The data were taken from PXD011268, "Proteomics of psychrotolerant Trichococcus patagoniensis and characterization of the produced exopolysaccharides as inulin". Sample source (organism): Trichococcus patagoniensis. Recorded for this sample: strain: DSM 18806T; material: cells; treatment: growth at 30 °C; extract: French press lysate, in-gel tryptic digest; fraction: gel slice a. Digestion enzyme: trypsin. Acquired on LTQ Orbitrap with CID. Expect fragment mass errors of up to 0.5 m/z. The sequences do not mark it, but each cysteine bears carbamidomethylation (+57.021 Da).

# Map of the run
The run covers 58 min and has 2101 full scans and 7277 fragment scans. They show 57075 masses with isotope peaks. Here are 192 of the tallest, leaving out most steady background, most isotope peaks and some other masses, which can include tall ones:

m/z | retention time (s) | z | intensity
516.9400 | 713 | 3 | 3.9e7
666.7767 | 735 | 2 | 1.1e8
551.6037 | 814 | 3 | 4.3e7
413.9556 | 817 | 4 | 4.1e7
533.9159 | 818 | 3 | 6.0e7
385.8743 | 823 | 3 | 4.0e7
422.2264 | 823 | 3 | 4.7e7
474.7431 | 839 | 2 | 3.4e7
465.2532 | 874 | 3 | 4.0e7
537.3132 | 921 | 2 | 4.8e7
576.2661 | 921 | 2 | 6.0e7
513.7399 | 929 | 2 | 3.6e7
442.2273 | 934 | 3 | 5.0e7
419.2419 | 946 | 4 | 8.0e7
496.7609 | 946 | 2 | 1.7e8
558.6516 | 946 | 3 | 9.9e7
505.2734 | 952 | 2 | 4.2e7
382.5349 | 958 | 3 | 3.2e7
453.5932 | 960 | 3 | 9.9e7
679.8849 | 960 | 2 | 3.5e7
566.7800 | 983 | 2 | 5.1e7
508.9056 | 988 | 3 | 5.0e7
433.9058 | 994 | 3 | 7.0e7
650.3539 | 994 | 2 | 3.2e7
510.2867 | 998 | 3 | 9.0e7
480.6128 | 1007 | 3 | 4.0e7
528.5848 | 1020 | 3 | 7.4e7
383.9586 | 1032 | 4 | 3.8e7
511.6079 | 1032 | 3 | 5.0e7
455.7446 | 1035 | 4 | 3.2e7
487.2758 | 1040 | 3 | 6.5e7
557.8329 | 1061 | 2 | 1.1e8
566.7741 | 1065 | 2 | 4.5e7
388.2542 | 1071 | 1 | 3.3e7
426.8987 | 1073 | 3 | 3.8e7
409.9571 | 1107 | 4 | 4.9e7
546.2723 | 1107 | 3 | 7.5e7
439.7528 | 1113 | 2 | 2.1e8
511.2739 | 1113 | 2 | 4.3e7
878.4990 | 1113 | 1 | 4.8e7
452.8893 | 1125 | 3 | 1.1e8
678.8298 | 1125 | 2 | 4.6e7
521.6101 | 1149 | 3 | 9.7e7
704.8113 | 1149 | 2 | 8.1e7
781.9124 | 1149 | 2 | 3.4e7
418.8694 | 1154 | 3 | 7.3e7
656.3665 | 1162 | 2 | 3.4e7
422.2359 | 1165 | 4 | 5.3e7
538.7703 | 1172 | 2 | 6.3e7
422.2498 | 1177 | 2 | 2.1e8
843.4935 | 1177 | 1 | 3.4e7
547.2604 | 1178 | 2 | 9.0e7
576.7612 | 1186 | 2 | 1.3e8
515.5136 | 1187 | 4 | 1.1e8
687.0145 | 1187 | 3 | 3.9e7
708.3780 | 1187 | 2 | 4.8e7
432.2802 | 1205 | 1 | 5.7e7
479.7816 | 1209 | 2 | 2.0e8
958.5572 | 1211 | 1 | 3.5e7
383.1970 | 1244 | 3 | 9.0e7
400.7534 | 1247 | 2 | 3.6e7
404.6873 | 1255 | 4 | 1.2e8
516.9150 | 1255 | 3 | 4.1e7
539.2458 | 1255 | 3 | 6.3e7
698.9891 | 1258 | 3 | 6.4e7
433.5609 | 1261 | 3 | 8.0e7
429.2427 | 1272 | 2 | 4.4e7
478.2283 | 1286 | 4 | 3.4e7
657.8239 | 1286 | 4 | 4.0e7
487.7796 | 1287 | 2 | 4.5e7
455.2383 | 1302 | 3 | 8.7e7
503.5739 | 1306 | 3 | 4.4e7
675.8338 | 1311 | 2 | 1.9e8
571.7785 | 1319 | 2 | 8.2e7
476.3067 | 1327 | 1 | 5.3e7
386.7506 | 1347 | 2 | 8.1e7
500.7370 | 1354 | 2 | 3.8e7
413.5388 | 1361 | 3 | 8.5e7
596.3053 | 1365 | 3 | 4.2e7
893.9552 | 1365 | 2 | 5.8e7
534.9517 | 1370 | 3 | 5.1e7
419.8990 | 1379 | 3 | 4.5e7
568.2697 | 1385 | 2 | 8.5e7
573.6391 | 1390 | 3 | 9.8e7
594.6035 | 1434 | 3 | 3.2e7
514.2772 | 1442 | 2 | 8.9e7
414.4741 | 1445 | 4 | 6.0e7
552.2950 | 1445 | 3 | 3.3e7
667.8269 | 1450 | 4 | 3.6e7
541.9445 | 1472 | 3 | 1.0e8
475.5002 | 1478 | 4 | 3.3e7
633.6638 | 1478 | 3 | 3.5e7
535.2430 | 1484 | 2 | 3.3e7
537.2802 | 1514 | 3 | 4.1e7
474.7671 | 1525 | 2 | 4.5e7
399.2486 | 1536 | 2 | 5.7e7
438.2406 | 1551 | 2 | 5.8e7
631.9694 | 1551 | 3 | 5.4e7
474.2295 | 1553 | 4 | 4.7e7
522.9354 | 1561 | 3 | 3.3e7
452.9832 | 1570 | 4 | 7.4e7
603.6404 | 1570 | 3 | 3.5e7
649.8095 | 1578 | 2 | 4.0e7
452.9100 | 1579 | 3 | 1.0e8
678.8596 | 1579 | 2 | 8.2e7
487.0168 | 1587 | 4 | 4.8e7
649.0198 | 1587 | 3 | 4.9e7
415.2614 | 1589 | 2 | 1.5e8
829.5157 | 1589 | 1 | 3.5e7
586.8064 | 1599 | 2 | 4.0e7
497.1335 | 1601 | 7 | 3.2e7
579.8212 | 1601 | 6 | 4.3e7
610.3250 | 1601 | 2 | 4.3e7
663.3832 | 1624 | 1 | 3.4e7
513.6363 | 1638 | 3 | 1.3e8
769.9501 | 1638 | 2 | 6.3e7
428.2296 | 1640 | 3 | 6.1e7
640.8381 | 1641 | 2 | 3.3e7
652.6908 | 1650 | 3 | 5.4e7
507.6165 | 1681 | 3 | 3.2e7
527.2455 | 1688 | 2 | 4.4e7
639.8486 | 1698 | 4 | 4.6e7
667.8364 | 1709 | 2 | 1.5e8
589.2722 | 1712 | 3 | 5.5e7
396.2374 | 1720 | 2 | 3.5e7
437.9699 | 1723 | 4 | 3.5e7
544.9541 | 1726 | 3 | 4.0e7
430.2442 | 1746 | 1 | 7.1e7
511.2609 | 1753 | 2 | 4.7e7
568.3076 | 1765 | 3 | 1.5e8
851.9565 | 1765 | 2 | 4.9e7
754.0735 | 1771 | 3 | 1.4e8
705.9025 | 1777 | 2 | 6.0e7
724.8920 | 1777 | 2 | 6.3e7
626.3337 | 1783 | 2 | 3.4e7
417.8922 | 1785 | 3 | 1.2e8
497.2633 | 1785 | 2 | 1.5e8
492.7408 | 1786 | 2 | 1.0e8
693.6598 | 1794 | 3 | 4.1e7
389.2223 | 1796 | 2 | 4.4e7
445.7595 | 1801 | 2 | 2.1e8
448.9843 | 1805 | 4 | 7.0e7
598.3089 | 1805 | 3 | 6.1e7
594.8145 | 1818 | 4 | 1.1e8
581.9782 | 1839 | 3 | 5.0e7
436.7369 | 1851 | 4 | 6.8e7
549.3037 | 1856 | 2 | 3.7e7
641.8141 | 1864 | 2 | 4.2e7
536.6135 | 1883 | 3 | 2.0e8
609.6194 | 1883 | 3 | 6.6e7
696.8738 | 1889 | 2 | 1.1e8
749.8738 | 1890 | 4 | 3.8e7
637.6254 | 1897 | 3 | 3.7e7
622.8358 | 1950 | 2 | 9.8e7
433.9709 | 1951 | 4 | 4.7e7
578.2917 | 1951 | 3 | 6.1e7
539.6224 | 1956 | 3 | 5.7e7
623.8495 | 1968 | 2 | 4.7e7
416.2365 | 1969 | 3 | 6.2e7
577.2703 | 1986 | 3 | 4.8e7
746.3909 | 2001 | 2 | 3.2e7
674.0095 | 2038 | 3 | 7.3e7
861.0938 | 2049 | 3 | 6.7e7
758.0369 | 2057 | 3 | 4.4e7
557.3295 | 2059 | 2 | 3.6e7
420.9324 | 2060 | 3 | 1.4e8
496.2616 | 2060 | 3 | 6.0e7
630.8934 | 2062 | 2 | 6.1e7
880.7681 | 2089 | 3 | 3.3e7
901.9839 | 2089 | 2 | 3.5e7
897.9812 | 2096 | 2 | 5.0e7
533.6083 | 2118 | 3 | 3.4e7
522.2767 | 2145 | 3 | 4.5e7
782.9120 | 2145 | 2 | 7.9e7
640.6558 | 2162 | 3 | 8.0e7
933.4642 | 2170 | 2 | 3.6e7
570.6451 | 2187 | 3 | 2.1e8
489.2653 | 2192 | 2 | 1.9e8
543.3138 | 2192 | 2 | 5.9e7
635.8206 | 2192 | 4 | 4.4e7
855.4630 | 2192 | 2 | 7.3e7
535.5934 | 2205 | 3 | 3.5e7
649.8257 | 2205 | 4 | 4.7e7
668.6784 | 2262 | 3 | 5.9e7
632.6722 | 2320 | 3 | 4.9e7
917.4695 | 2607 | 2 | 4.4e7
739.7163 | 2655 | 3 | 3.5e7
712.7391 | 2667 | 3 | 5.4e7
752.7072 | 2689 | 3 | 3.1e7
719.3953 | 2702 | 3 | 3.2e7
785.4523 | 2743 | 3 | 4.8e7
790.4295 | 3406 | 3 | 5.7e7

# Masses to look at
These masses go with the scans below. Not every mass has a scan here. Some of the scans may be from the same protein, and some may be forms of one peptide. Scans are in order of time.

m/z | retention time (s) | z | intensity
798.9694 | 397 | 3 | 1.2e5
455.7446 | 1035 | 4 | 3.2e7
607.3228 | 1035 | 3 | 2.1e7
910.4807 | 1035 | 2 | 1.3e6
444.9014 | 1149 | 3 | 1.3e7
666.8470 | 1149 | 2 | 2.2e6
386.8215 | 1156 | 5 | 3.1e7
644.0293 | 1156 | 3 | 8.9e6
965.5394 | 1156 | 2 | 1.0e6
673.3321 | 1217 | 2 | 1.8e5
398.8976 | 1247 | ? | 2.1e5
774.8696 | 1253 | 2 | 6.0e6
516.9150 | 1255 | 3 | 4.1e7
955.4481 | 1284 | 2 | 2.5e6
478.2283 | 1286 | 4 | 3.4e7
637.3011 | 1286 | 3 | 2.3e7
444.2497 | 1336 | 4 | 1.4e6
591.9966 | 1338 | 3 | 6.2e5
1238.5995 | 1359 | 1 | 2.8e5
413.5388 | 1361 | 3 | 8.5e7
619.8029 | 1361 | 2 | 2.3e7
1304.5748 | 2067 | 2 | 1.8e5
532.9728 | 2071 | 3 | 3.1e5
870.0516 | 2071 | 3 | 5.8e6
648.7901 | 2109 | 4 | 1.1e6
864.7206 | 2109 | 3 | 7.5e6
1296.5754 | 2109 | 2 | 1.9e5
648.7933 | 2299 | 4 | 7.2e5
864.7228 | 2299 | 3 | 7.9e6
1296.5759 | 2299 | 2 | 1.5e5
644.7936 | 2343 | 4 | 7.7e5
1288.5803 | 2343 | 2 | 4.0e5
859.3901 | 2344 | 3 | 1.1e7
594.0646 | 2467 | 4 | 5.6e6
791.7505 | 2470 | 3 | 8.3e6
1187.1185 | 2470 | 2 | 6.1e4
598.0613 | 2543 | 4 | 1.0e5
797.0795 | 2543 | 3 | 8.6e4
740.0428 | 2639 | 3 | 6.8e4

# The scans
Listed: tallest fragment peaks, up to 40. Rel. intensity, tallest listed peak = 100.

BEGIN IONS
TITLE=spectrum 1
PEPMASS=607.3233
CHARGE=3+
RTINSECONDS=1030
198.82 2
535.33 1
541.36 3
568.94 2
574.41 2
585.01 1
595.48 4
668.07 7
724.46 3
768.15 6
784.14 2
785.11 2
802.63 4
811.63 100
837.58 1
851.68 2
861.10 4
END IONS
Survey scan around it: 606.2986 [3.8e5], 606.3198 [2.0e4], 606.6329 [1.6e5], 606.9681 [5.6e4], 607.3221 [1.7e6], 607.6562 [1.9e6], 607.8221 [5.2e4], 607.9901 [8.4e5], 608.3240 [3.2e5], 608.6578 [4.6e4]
Fragment matches: 668.07 = y12^2; 724.46 = y13^2; 768.15 = y14^2; 861.10 = y16^2; 595.48 = b12^2; 802.63 = y15-H2O^2; 811.63 = b8 or y15^2
Rank 1: VVSSITSHSAGYLNKEK, near certain

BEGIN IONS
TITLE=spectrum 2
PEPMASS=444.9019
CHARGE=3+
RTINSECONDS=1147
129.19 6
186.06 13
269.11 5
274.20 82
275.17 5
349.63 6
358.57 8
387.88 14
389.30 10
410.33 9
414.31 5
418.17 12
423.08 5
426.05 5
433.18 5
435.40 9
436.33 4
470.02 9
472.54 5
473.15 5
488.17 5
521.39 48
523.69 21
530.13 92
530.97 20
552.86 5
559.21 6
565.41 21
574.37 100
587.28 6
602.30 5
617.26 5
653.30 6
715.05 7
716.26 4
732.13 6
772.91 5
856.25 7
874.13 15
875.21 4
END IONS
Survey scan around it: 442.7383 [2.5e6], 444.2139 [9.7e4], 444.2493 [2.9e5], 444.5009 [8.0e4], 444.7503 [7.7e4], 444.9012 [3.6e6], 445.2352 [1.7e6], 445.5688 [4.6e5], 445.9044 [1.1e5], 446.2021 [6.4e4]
Fragment matches: 274.20 = y2; 389.30 = y3; 488.17 = y4; 617.26 = y5; 732.13 = y6; 523.69 = y8^2; 574.37 = y9^2; 186.06 = b2; 473.15 = b4; 530.13 = b9^2; 565.41 = y9-H2O^2; 269.11 = b3-H2O; 414.31 = b7-H2O^2; 521.39 = b9-H2O^2
Rank 1: GKTWKDEVDVR, near certain

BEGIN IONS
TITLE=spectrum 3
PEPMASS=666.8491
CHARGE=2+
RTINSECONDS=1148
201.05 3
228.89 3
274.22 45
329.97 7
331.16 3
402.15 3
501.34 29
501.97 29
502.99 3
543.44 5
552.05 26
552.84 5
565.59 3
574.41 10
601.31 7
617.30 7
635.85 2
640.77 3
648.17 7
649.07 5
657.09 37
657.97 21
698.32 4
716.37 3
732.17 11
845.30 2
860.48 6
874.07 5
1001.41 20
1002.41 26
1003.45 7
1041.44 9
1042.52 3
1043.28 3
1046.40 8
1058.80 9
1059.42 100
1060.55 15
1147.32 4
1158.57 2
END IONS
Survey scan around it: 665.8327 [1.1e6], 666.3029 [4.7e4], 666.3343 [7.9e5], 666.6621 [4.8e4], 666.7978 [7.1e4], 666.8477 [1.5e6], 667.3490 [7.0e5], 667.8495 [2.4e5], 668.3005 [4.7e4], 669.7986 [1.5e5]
The same neutral mass as scan 2, in a different charge state and at about the same time. Shared peaks include that scan's y2, y5, y6 and y9^2.
Fragment matches: 274.22 = y2; 617.30 = y5; 732.17 = y6; 860.48 = y7; 1046.40 = y8; 574.41 = y9^2; 601.31 = b5; 716.37 = b6; 845.30 = b7; 1059.42 = b9; 1158.57 = b10; 698.32 = b6-H2O; 1041.44 = b9-H2O; 1060.55 = b9+i
Rank 1: GKTWKDEVDVR, near certain

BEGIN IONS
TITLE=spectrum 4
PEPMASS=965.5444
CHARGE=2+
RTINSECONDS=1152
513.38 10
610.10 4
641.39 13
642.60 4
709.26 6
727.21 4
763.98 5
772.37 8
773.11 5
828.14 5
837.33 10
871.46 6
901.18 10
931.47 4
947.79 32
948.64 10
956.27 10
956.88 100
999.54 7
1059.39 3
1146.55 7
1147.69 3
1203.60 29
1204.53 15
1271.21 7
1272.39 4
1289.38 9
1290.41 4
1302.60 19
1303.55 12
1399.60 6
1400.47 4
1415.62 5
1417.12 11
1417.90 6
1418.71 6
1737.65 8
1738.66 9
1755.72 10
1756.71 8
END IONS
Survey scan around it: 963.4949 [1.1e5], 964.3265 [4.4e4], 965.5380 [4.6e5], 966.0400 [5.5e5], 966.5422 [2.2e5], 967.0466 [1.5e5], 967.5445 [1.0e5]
Fragment matches: 513.38 = y4; 641.39 = y5; 871.46 = y7; 999.54 = y8; 1146.55 = y9; 1203.60 = y10; 1302.60 = y11; 1415.62 = y12; 772.37 = y13^2; 837.33 = y14^2; 901.18 = y15^2; 727.21 = b6; 931.47 = b8; 1059.39 = b9; 1289.38 = b11; 1755.72 = b15; 610.10 = b5-H2O; 709.26 = b6-H2O; 1399.60 = b12-H2O; 956.88 = p-H2O^2; 1147.69 = y9+i; 1204.53 = y10+i; 1290.41 = b11+i; 1303.55 = y11+i; 1400.47 = b12-H2O+i; 1756.71 = b15+i
Rank 1: EKEQIVGFQTEKPLKR, near certain

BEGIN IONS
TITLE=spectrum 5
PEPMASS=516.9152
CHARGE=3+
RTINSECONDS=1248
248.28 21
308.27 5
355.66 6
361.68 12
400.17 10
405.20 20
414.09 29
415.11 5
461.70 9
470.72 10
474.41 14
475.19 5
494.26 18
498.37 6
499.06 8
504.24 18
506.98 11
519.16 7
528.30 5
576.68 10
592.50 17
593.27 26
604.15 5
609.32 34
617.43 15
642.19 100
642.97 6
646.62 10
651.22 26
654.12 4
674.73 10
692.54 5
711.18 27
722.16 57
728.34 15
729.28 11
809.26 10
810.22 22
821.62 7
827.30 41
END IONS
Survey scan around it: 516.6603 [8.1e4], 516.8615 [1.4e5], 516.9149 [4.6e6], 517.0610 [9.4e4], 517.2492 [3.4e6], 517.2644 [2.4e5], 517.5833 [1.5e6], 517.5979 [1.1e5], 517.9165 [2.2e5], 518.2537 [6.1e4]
Fragment matches: 248.28 = y2; 494.26 = y4; 609.32 = y5; 722.16 = y6; 361.68 = y6^2; 821.62 = y7; 504.24 = y10^2; 646.62 = y12^2; 711.18 = y13^2; 474.41 = y13^3; 728.34 = b7; 827.30 = b8; 470.72 = b9^2; 528.30 = b10^2; 651.22 = b12^2; 355.66 = b7-H2O^2; 405.20 = b8-H2O^2; 461.70 = b9-H2O^2; 642.19 = b12-H2O^2; 414.09 = b3 or b8^2
Rank 1: QEREAGGVLDMDTK, near certain

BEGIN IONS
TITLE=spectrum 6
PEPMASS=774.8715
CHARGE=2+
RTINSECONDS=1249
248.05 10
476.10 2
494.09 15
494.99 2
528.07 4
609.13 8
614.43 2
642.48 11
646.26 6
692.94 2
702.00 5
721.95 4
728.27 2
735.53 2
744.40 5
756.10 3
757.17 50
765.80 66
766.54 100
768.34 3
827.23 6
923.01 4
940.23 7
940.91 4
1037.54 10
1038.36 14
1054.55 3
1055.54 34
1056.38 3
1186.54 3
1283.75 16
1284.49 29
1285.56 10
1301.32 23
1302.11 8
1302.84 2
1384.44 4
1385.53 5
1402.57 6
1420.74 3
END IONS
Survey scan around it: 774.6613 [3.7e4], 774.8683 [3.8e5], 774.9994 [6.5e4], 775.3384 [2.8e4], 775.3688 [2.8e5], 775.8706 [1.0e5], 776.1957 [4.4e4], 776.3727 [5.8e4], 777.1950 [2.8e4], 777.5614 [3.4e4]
Same neutral mass as scan 5, in a different charge state and at about the same time. Recurring here: that scan's b7, b8, y2, y4, y5 and y12^2.
Fragment matches: 248.05 = y2; 494.09 = y4; 609.13 = y5; 646.26 = y12^2; 1420.74 = y13; 728.27 = b7; 827.23 = b8; 940.23 = b9; 1055.54 = b10; 1186.54 = b11; 1301.32 = b12; 476.10 = y4-H2O; 1037.54 = b10-H2O; 1038.36 = b10-NH3; 1284.49 = b12-NH3; 1384.44 = b13-H2O; 1385.53 = b13-NH3; 765.80 = p-H2O^2; 494.99 = y4+i; 1056.38 = b10+i; 1285.56 = b12-NH3+i
Rank 1: QEREAGGVLDMDTK, near certain

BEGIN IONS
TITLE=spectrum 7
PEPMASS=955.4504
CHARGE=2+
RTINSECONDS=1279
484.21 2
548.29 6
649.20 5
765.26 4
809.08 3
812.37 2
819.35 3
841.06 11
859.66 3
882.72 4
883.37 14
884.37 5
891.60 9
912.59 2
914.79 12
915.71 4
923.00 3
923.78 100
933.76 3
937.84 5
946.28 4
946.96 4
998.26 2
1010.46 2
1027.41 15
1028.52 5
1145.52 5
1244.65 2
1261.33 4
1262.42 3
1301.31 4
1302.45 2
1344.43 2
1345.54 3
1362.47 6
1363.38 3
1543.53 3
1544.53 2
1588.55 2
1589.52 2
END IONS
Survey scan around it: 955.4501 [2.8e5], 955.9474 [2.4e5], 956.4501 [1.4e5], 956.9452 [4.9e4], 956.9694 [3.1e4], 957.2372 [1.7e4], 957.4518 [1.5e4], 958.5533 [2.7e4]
Fragment matches: 548.29 = y4; 812.37 = y6; 883.37 = y7; 998.26 = y8; 1145.52 = y9; 1301.31 = y11; 1543.53 = y13; 841.06 = y14^2; 891.60 = y15^2; 765.26 = b7; 912.59 = b8; 1027.41 = b9; 1261.33 = b11; 1362.47 = b12; 1588.55 = b14; 1010.46 = b9-NH3; 1344.43 = b12-H2O; 1345.54 = b12-NH3; 946.28 = p-H2O^2; 1028.52 = b9+i; 1262.42 = b11+i; 1302.45 = y11+i; 1363.38 = b12+i; 1544.53 = y13+i; 1589.52 = b14+i
Rank 1: KTHNQGVFDAYTPEM(+15.99)R, near certain

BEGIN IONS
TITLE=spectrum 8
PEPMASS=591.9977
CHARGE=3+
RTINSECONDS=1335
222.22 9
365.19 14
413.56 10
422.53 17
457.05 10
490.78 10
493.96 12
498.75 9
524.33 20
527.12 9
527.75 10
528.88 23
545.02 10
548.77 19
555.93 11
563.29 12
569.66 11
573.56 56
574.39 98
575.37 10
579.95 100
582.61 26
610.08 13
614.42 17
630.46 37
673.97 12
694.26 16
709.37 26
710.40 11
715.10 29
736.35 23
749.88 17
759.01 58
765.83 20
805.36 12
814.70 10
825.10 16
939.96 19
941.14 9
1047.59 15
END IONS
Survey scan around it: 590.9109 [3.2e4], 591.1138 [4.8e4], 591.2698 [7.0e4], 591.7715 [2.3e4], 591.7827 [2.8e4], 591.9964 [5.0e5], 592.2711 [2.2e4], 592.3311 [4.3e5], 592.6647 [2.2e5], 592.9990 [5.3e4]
Against scan 4, this peptide measures about 156.10 Da lighter. Moved by the same mass, divided by the ion's charge: scan 4's y10 to 1047.59 (y9 here), y13^2 to 694.26 (y12^2 here), y14^2 to 759.01 (y13^2 here).
Fragment matches: 614.42 = y5; 422.53 = y7^2; 1047.59 = y9; 524.33 = y9^2; 573.56 = y10^2; 630.46 = y11^2; 694.26 = y12^2; 759.01 = y13^2; 709.37 = b12^2 or b6-H2O
Rank 1: EKEQIVGFQTEKPLK, near certain

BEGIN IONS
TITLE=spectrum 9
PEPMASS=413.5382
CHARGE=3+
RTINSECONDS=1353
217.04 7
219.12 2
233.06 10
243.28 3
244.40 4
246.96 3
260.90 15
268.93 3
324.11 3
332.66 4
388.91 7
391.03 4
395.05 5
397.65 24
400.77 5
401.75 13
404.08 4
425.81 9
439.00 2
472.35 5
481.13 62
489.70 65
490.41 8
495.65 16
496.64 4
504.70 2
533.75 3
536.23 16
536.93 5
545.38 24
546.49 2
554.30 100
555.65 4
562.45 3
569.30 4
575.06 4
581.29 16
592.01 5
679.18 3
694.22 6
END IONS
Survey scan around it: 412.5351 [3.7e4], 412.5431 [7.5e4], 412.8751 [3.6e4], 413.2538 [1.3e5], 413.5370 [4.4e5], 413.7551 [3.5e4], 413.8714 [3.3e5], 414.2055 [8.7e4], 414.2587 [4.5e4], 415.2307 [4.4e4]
Fragment matches: 536.23 = y5; 332.66 = y6^2; 425.81 = y7^2; 489.70 = y8^2; 554.30 = y9^2; 260.90 = b2; 388.91 = b3; 575.06 = b4; 545.38 = y9-H2O^2; 233.06 = a2
Rank 1: MEQWQGFKGK, near certain

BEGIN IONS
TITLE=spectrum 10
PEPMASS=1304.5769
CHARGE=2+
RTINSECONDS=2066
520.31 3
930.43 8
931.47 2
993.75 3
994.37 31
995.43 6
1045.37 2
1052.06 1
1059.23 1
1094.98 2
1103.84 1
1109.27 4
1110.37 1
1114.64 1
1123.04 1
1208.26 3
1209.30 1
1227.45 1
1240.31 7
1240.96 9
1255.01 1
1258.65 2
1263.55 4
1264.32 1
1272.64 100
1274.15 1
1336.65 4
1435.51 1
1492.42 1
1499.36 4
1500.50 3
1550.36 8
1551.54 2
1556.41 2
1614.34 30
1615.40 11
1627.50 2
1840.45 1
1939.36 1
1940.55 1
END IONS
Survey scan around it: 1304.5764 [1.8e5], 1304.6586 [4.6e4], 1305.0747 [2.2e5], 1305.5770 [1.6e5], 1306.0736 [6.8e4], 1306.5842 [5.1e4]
Fragment matches: 994.37 = y8; 1208.26 = y10; 1336.65 = y11; 1627.50 = y14; 1614.34 = b14; 1840.45 = b16; 995.43 = y8+i; 1209.30 = y10+i; 1615.40 = b14+i
Rank 1: M(+15.99)SEQACEEAGYKVDPEVSM(+15.99)IFR, near certain

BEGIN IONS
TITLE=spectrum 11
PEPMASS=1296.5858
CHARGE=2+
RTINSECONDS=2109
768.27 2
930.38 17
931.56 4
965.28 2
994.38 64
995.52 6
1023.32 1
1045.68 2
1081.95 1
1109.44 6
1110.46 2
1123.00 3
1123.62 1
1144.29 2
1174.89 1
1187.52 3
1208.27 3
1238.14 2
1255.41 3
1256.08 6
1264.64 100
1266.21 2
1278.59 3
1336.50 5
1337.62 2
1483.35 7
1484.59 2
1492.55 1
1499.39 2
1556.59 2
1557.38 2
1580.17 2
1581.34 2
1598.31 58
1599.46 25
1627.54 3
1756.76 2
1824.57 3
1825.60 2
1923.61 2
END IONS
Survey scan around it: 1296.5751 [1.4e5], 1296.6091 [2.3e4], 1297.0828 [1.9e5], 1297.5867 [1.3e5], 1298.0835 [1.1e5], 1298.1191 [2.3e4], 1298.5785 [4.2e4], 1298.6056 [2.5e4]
Relative to scan 10, this peptide measures about 15.98 Da lighter. Shared peaks include scan 10's y8, y10, y11 and y14. Moved by the same mass: scan 10's b14 to 1598.31, b16 to 1824.57.
Fragment matches: 768.27 = y6; 994.38 = y8; 1109.44 = y9; 1208.27 = y10; 1336.50 = y11; 1499.39 = y12; 1627.54 = y14; 1123.00 = y19^2; 1187.52 = y20^2; 1256.08 = b11; 1483.35 = b13; 1598.31 = b14; 1824.57 = b16; 1923.61 = b17; 1238.14 = b11-H2O; 995.52 = y8+i; 1110.46 = y9+i; 1337.62 = y11+i; 1599.46 = b14+i; 1825.60 = b16+i
Rank 1: MSEQACEEAGYKVDPEVSM(+15.99)IFR, near certain

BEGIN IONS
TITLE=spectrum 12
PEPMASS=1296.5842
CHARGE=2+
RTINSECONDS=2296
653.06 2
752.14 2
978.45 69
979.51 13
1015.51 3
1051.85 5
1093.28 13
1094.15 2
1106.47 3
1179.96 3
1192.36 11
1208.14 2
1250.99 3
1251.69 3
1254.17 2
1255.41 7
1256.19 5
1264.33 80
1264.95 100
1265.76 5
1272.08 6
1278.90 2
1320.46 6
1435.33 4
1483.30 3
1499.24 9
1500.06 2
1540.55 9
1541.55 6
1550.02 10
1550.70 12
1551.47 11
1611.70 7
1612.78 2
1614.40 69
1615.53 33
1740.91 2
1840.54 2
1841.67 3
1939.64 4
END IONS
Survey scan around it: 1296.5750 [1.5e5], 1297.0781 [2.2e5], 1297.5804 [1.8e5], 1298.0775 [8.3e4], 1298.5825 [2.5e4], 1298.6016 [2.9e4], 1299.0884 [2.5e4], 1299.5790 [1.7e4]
Against scan 10, this peptide measures about 15.99 Da lighter. Recurring here: scan 10's b14 and b16. Shifted by that mass: scan 10's y8 to 978.45, y10 to 1192.36, y11 to 1320.46, y14 to 1611.70.
Fragment matches: 653.06 = y5; 752.14 = y6; 978.45 = y8; 1093.28 = y9; 1192.36 = y10; 1320.46 = y11; 1540.55 = y13; 1611.70 = y14; 1015.51 = y17^2; 1499.24 = b13; 1614.40 = b14; 1840.54 = b16; 1939.64 = b17; 1254.17 = b11-H2O; 979.51 = y8+i; 1094.15 = y9+i; 1500.06 = b13+i; 1541.55 = y13+i; 1612.78 = y14+i; 1615.53 = b14+i; 1841.67 = b16+i
Rank 1: M(+15.99)SEQACEEAGYKVDPEVSMIFR, near certain

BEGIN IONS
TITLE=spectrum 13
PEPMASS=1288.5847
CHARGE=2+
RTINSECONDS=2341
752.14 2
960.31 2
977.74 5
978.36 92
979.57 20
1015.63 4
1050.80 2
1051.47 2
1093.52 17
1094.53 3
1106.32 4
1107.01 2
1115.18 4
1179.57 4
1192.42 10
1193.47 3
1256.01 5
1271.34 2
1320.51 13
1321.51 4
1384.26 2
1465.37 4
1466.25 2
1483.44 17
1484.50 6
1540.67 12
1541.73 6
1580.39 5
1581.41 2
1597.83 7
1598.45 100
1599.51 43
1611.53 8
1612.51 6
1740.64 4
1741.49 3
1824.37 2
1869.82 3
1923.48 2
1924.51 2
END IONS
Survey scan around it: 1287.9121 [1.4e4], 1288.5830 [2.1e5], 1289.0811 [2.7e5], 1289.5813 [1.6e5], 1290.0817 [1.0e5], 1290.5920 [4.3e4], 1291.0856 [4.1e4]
Relative to scan 12, this peptide measures about 16.00 Da lighter. Shared peaks include scan 12's y6, y8, y9, y10, y11, y13, y14 and y17^2. Shifted by that mass: scan 12's b13 to 1483.44, b14 to 1598.45, b17 to 1923.48.
Fragment matches: 752.14 = y6; 978.36 = y8; 1093.52 = y9; 1192.42 = y10; 1320.51 = y11; 1540.67 = y13; 1611.53 = y14; 1740.64 = y15; 1869.82 = y16; 1015.63 = y17^2; 1050.80 = y18^2; 1115.18 = y19^2; 1179.57 = y20^2; 1384.26 = b12; 1483.44 = b13; 1598.45 = b14; 1923.48 = b17; 960.31 = y8-H2O; 1465.37 = b13-H2O; 1580.39 = b14-H2O; 1094.53 = y9+i; 1193.47 = y10+i; 1321.51 = y11+i; 1466.25 = b13-H2O+i; 1484.50 = b13+i; 1541.73 = y13+i; 1599.51 = b14+i; 1612.51 = y14+i; 1741.49 = y15+i; 1924.51 = b17+i
Rank 1: MSEQACEEAGYKVDPEVSMIFR, near certain

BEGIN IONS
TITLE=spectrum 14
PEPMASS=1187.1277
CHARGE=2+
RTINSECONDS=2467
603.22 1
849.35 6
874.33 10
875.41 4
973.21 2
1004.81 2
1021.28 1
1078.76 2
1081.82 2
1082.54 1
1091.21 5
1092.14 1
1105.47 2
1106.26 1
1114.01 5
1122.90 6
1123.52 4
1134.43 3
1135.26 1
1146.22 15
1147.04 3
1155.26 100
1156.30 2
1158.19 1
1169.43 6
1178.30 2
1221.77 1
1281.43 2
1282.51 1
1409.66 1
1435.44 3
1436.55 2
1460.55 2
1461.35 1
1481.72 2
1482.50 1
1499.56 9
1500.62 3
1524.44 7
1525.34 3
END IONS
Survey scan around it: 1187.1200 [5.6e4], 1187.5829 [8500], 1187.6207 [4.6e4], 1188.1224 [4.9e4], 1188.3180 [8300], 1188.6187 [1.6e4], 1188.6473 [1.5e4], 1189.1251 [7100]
Fragment matches: 849.35 = y7; 1499.56 = y12; 603.22 = b5; 874.33 = b8; 1134.43 = b10; 1524.44 = b13; 1114.01 = b19^2; 875.41 = b8+i; 1135.26 = b10+i; 1500.62 = y12+i; 1525.34 = b13+i
Rank 1: RVALYGVDFLM(+15.99)QDKLNEFAK, near certain

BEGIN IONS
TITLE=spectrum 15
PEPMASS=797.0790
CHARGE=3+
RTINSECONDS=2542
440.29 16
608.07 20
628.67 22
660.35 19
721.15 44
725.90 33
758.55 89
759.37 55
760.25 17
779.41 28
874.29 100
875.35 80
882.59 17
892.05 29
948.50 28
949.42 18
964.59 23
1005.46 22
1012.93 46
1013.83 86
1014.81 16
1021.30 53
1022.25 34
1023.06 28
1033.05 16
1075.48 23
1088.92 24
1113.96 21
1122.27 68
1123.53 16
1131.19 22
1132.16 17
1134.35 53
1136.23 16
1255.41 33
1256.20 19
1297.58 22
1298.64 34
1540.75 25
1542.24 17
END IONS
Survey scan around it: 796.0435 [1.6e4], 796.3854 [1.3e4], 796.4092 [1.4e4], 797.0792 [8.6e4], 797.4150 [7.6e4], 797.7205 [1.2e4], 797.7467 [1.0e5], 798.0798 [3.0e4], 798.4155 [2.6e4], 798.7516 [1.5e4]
Relative to scan 14, this peptide measures about 15.97 Da heavier. The peaks in common include that scan's b8 and b10. Moved by the same mass, divided by the ion's charge: that scan's b13 to 1540.75, b19^2 to 1122.27.
Fragment matches: 608.07 = y5; 721.15 = y6; 964.59 = y8; 1255.41 = y10; 628.67 = y10^2; 758.55 = y12^2; 440.29 = b4; 660.35 = b6; 874.29 = b8; 1021.30 = b9; 1134.35 = b10; 1297.58 = b11; 1540.75 = b13; 948.50 = b16^2; 1012.93 = b17^2; 1122.27 = b19^2; 1075.48 = y9-NH3; 882.59 = b15-H2O^2; 1022.25 = b9+i
Rank 1: RVALYGVDFLM(+31.99)QDKLNEFAK, very likely

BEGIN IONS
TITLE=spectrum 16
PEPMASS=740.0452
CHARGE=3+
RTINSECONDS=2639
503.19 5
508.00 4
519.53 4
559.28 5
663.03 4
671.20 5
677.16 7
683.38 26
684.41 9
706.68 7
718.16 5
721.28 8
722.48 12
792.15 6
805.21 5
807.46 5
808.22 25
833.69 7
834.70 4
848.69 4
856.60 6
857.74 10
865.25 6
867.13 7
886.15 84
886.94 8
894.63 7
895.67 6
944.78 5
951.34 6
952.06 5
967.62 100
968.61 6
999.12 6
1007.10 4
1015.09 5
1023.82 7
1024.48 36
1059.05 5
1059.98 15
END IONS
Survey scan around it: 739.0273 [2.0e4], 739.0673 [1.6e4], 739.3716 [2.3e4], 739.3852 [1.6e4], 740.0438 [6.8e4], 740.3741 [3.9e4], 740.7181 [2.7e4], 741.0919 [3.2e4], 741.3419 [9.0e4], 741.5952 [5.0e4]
Fragment matches: 722.48 = y6; 808.22 = y13^2; 857.74 = y14^2; 886.15 = y15^2; 967.62 = y16^2; 1024.48 = y17^2; 683.38 = y17^3; 1059.98 = y18^2
Rank 1: VALYGVDFLM(+15.99)QDKLN(+0.98)EFAK, likely / VALYGVDFLM(+15.99)Q(+0.98)DKLNEFAK, long shot
These differ only in where the modification sits.

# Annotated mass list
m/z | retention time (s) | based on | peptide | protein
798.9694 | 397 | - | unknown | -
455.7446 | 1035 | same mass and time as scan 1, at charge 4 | VVSSITSHSAGYLNKEK | Formate acetyltransferase (A0A2T5IKY9)
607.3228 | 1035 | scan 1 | VVSSITSHSAGYLNKEK | Formate acetyltransferase (A0A2T5IKY9)
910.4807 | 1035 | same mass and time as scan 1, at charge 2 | VVSSITSHSAGYLNKEK | Formate acetyltransferase (A0A2T5IKY9)
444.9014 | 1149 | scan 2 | GKTWKDEVDVR | Formate acetyltransferase (A0A2T5IKY9)
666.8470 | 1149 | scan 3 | GKTWKDEVDVR | Formate acetyltransferase (A0A2T5IKY9)
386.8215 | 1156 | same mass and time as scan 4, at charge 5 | EKEQIVGFQTEKPLKR | Formate acetyltransferase (A0A2T5IKY9)
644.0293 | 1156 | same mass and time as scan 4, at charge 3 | EKEQIVGFQTEKPLKR | Formate acetyltransferase (A0A2T5IKY9)
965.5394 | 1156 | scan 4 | EKEQIVGFQTEKPLKR | Formate acetyltransferase (A0A2T5IKY9)
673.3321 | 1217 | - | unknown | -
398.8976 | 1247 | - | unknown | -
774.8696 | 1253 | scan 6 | QEREAGGVLDMDTK | Formate acetyltransferase (A0A2T5IKY9)
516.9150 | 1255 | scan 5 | QEREAGGVLDMDTK | Formate acetyltransferase (A0A2T5IKY9)
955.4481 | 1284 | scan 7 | KTHNQGVFDAYTPEM(+15.99)R | Formate acetyltransferase (A0A2T5IKY9)
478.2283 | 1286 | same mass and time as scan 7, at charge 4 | KTHNQGVFDAYTPEM(+15.99)R | Formate acetyltransferase (A0A2T5IKY9)
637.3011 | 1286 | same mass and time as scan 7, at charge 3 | KTHNQGVFDAYTPEM(+15.99)R | Formate acetyltransferase (A0A2T5IKY9)
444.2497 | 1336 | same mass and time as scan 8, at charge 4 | EKEQIVGFQTEKPLK | Formate acetyltransferase (A0A2T5IKY9)
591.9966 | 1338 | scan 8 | EKEQIVGFQTEKPLK | Formate acetyltransferase (A0A2T5IKY9)
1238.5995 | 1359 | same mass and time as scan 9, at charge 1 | MEQWQGFKGK | Formate acetyltransferase (A0A2T5IKY9)
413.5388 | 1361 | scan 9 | MEQWQGFKGK | Formate acetyltransferase (A0A2T5IKY9)
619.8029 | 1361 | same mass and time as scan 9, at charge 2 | MEQWQGFKGK | Formate acetyltransferase (A0A2T5IKY9)
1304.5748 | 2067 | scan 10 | M(+15.99)SEQACEEAGYKVDPEVSM(+15.99)IFR | Formate acetyltransferase (A0A2T5IKY9)
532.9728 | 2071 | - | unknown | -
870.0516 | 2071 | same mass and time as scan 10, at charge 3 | M(+15.99)SEQACEEAGYKVDPEVSM(+15.99)IFR | Formate acetyltransferase (A0A2T5IKY9)
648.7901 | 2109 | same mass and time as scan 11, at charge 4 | MSEQACEEAGYKVDPEVSM(+15.99)IFR | Formate acetyltransferase (A0A2T5IKY9)
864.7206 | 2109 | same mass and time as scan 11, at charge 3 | MSEQACEEAGYKVDPEVSM(+15.99)IFR | Formate acetyltransferase (A0A2T5IKY9)
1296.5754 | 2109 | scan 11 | MSEQACEEAGYKVDPEVSM(+15.99)IFR | Formate acetyltransferase (A0A2T5IKY9)
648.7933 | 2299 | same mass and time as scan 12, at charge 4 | M(+15.99)SEQACEEAGYKVDPEVSMIFR | Formate acetyltransferase (A0A2T5IKY9)
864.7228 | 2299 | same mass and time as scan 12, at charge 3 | M(+15.99)SEQACEEAGYKVDPEVSMIFR | Formate acetyltransferase (A0A2T5IKY9)
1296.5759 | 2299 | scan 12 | M(+15.99)SEQACEEAGYKVDPEVSMIFR | Formate acetyltransferase (A0A2T5IKY9)
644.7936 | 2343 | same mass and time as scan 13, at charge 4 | MSEQACEEAGYKVDPEVSMIFR | Formate acetyltransferase (A0A2T5IKY9)
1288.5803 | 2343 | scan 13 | MSEQACEEAGYKVDPEVSMIFR | Formate acetyltransferase (A0A2T5IKY9)
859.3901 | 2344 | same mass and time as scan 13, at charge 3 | MSEQACEEAGYKVDPEVSMIFR | Formate acetyltransferase (A0A2T5IKY9)
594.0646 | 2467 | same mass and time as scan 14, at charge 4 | RVALYGVDFLM(+15.99)QDKLNEFAK | Formate acetyltransferase (A0A2T5IKY9)
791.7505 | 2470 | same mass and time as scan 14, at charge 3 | RVALYGVDFLM(+15.99)QDKLNEFAK | Formate acetyltransferase (A0A2T5IKY9)
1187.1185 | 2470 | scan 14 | RVALYGVDFLM(+15.99)QDKLNEFAK | Formate acetyltransferase (A0A2T5IKY9)
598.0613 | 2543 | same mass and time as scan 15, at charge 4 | RVALYGVDFLM(+31.99)QDKLNEFAK | Formate acetyltransferase (A0A2T5IKY9)
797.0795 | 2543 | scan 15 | RVALYGVDFLM(+31.99)QDKLNEFAK | Formate acetyltransferase (A0A2T5IKY9)
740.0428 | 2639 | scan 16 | VALYGVDFLM(+15.99)QDKLN(+0.98)EFAK (site uncertain) | Formate acetyltransferase (A0A2T5IKY9)

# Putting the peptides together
- Scans 1, 2, 3, 4, 5, 6, 7, 8, 9, 10, 11, 12, 13, 14, 15 and 16: 10 peptides of Formate acetyltransferase (C8U37_10827, A0A2T5IKY9). These scans cover residues 1-19, 56-100, 110-131, 135-150 and 176-195 of its 742 residues.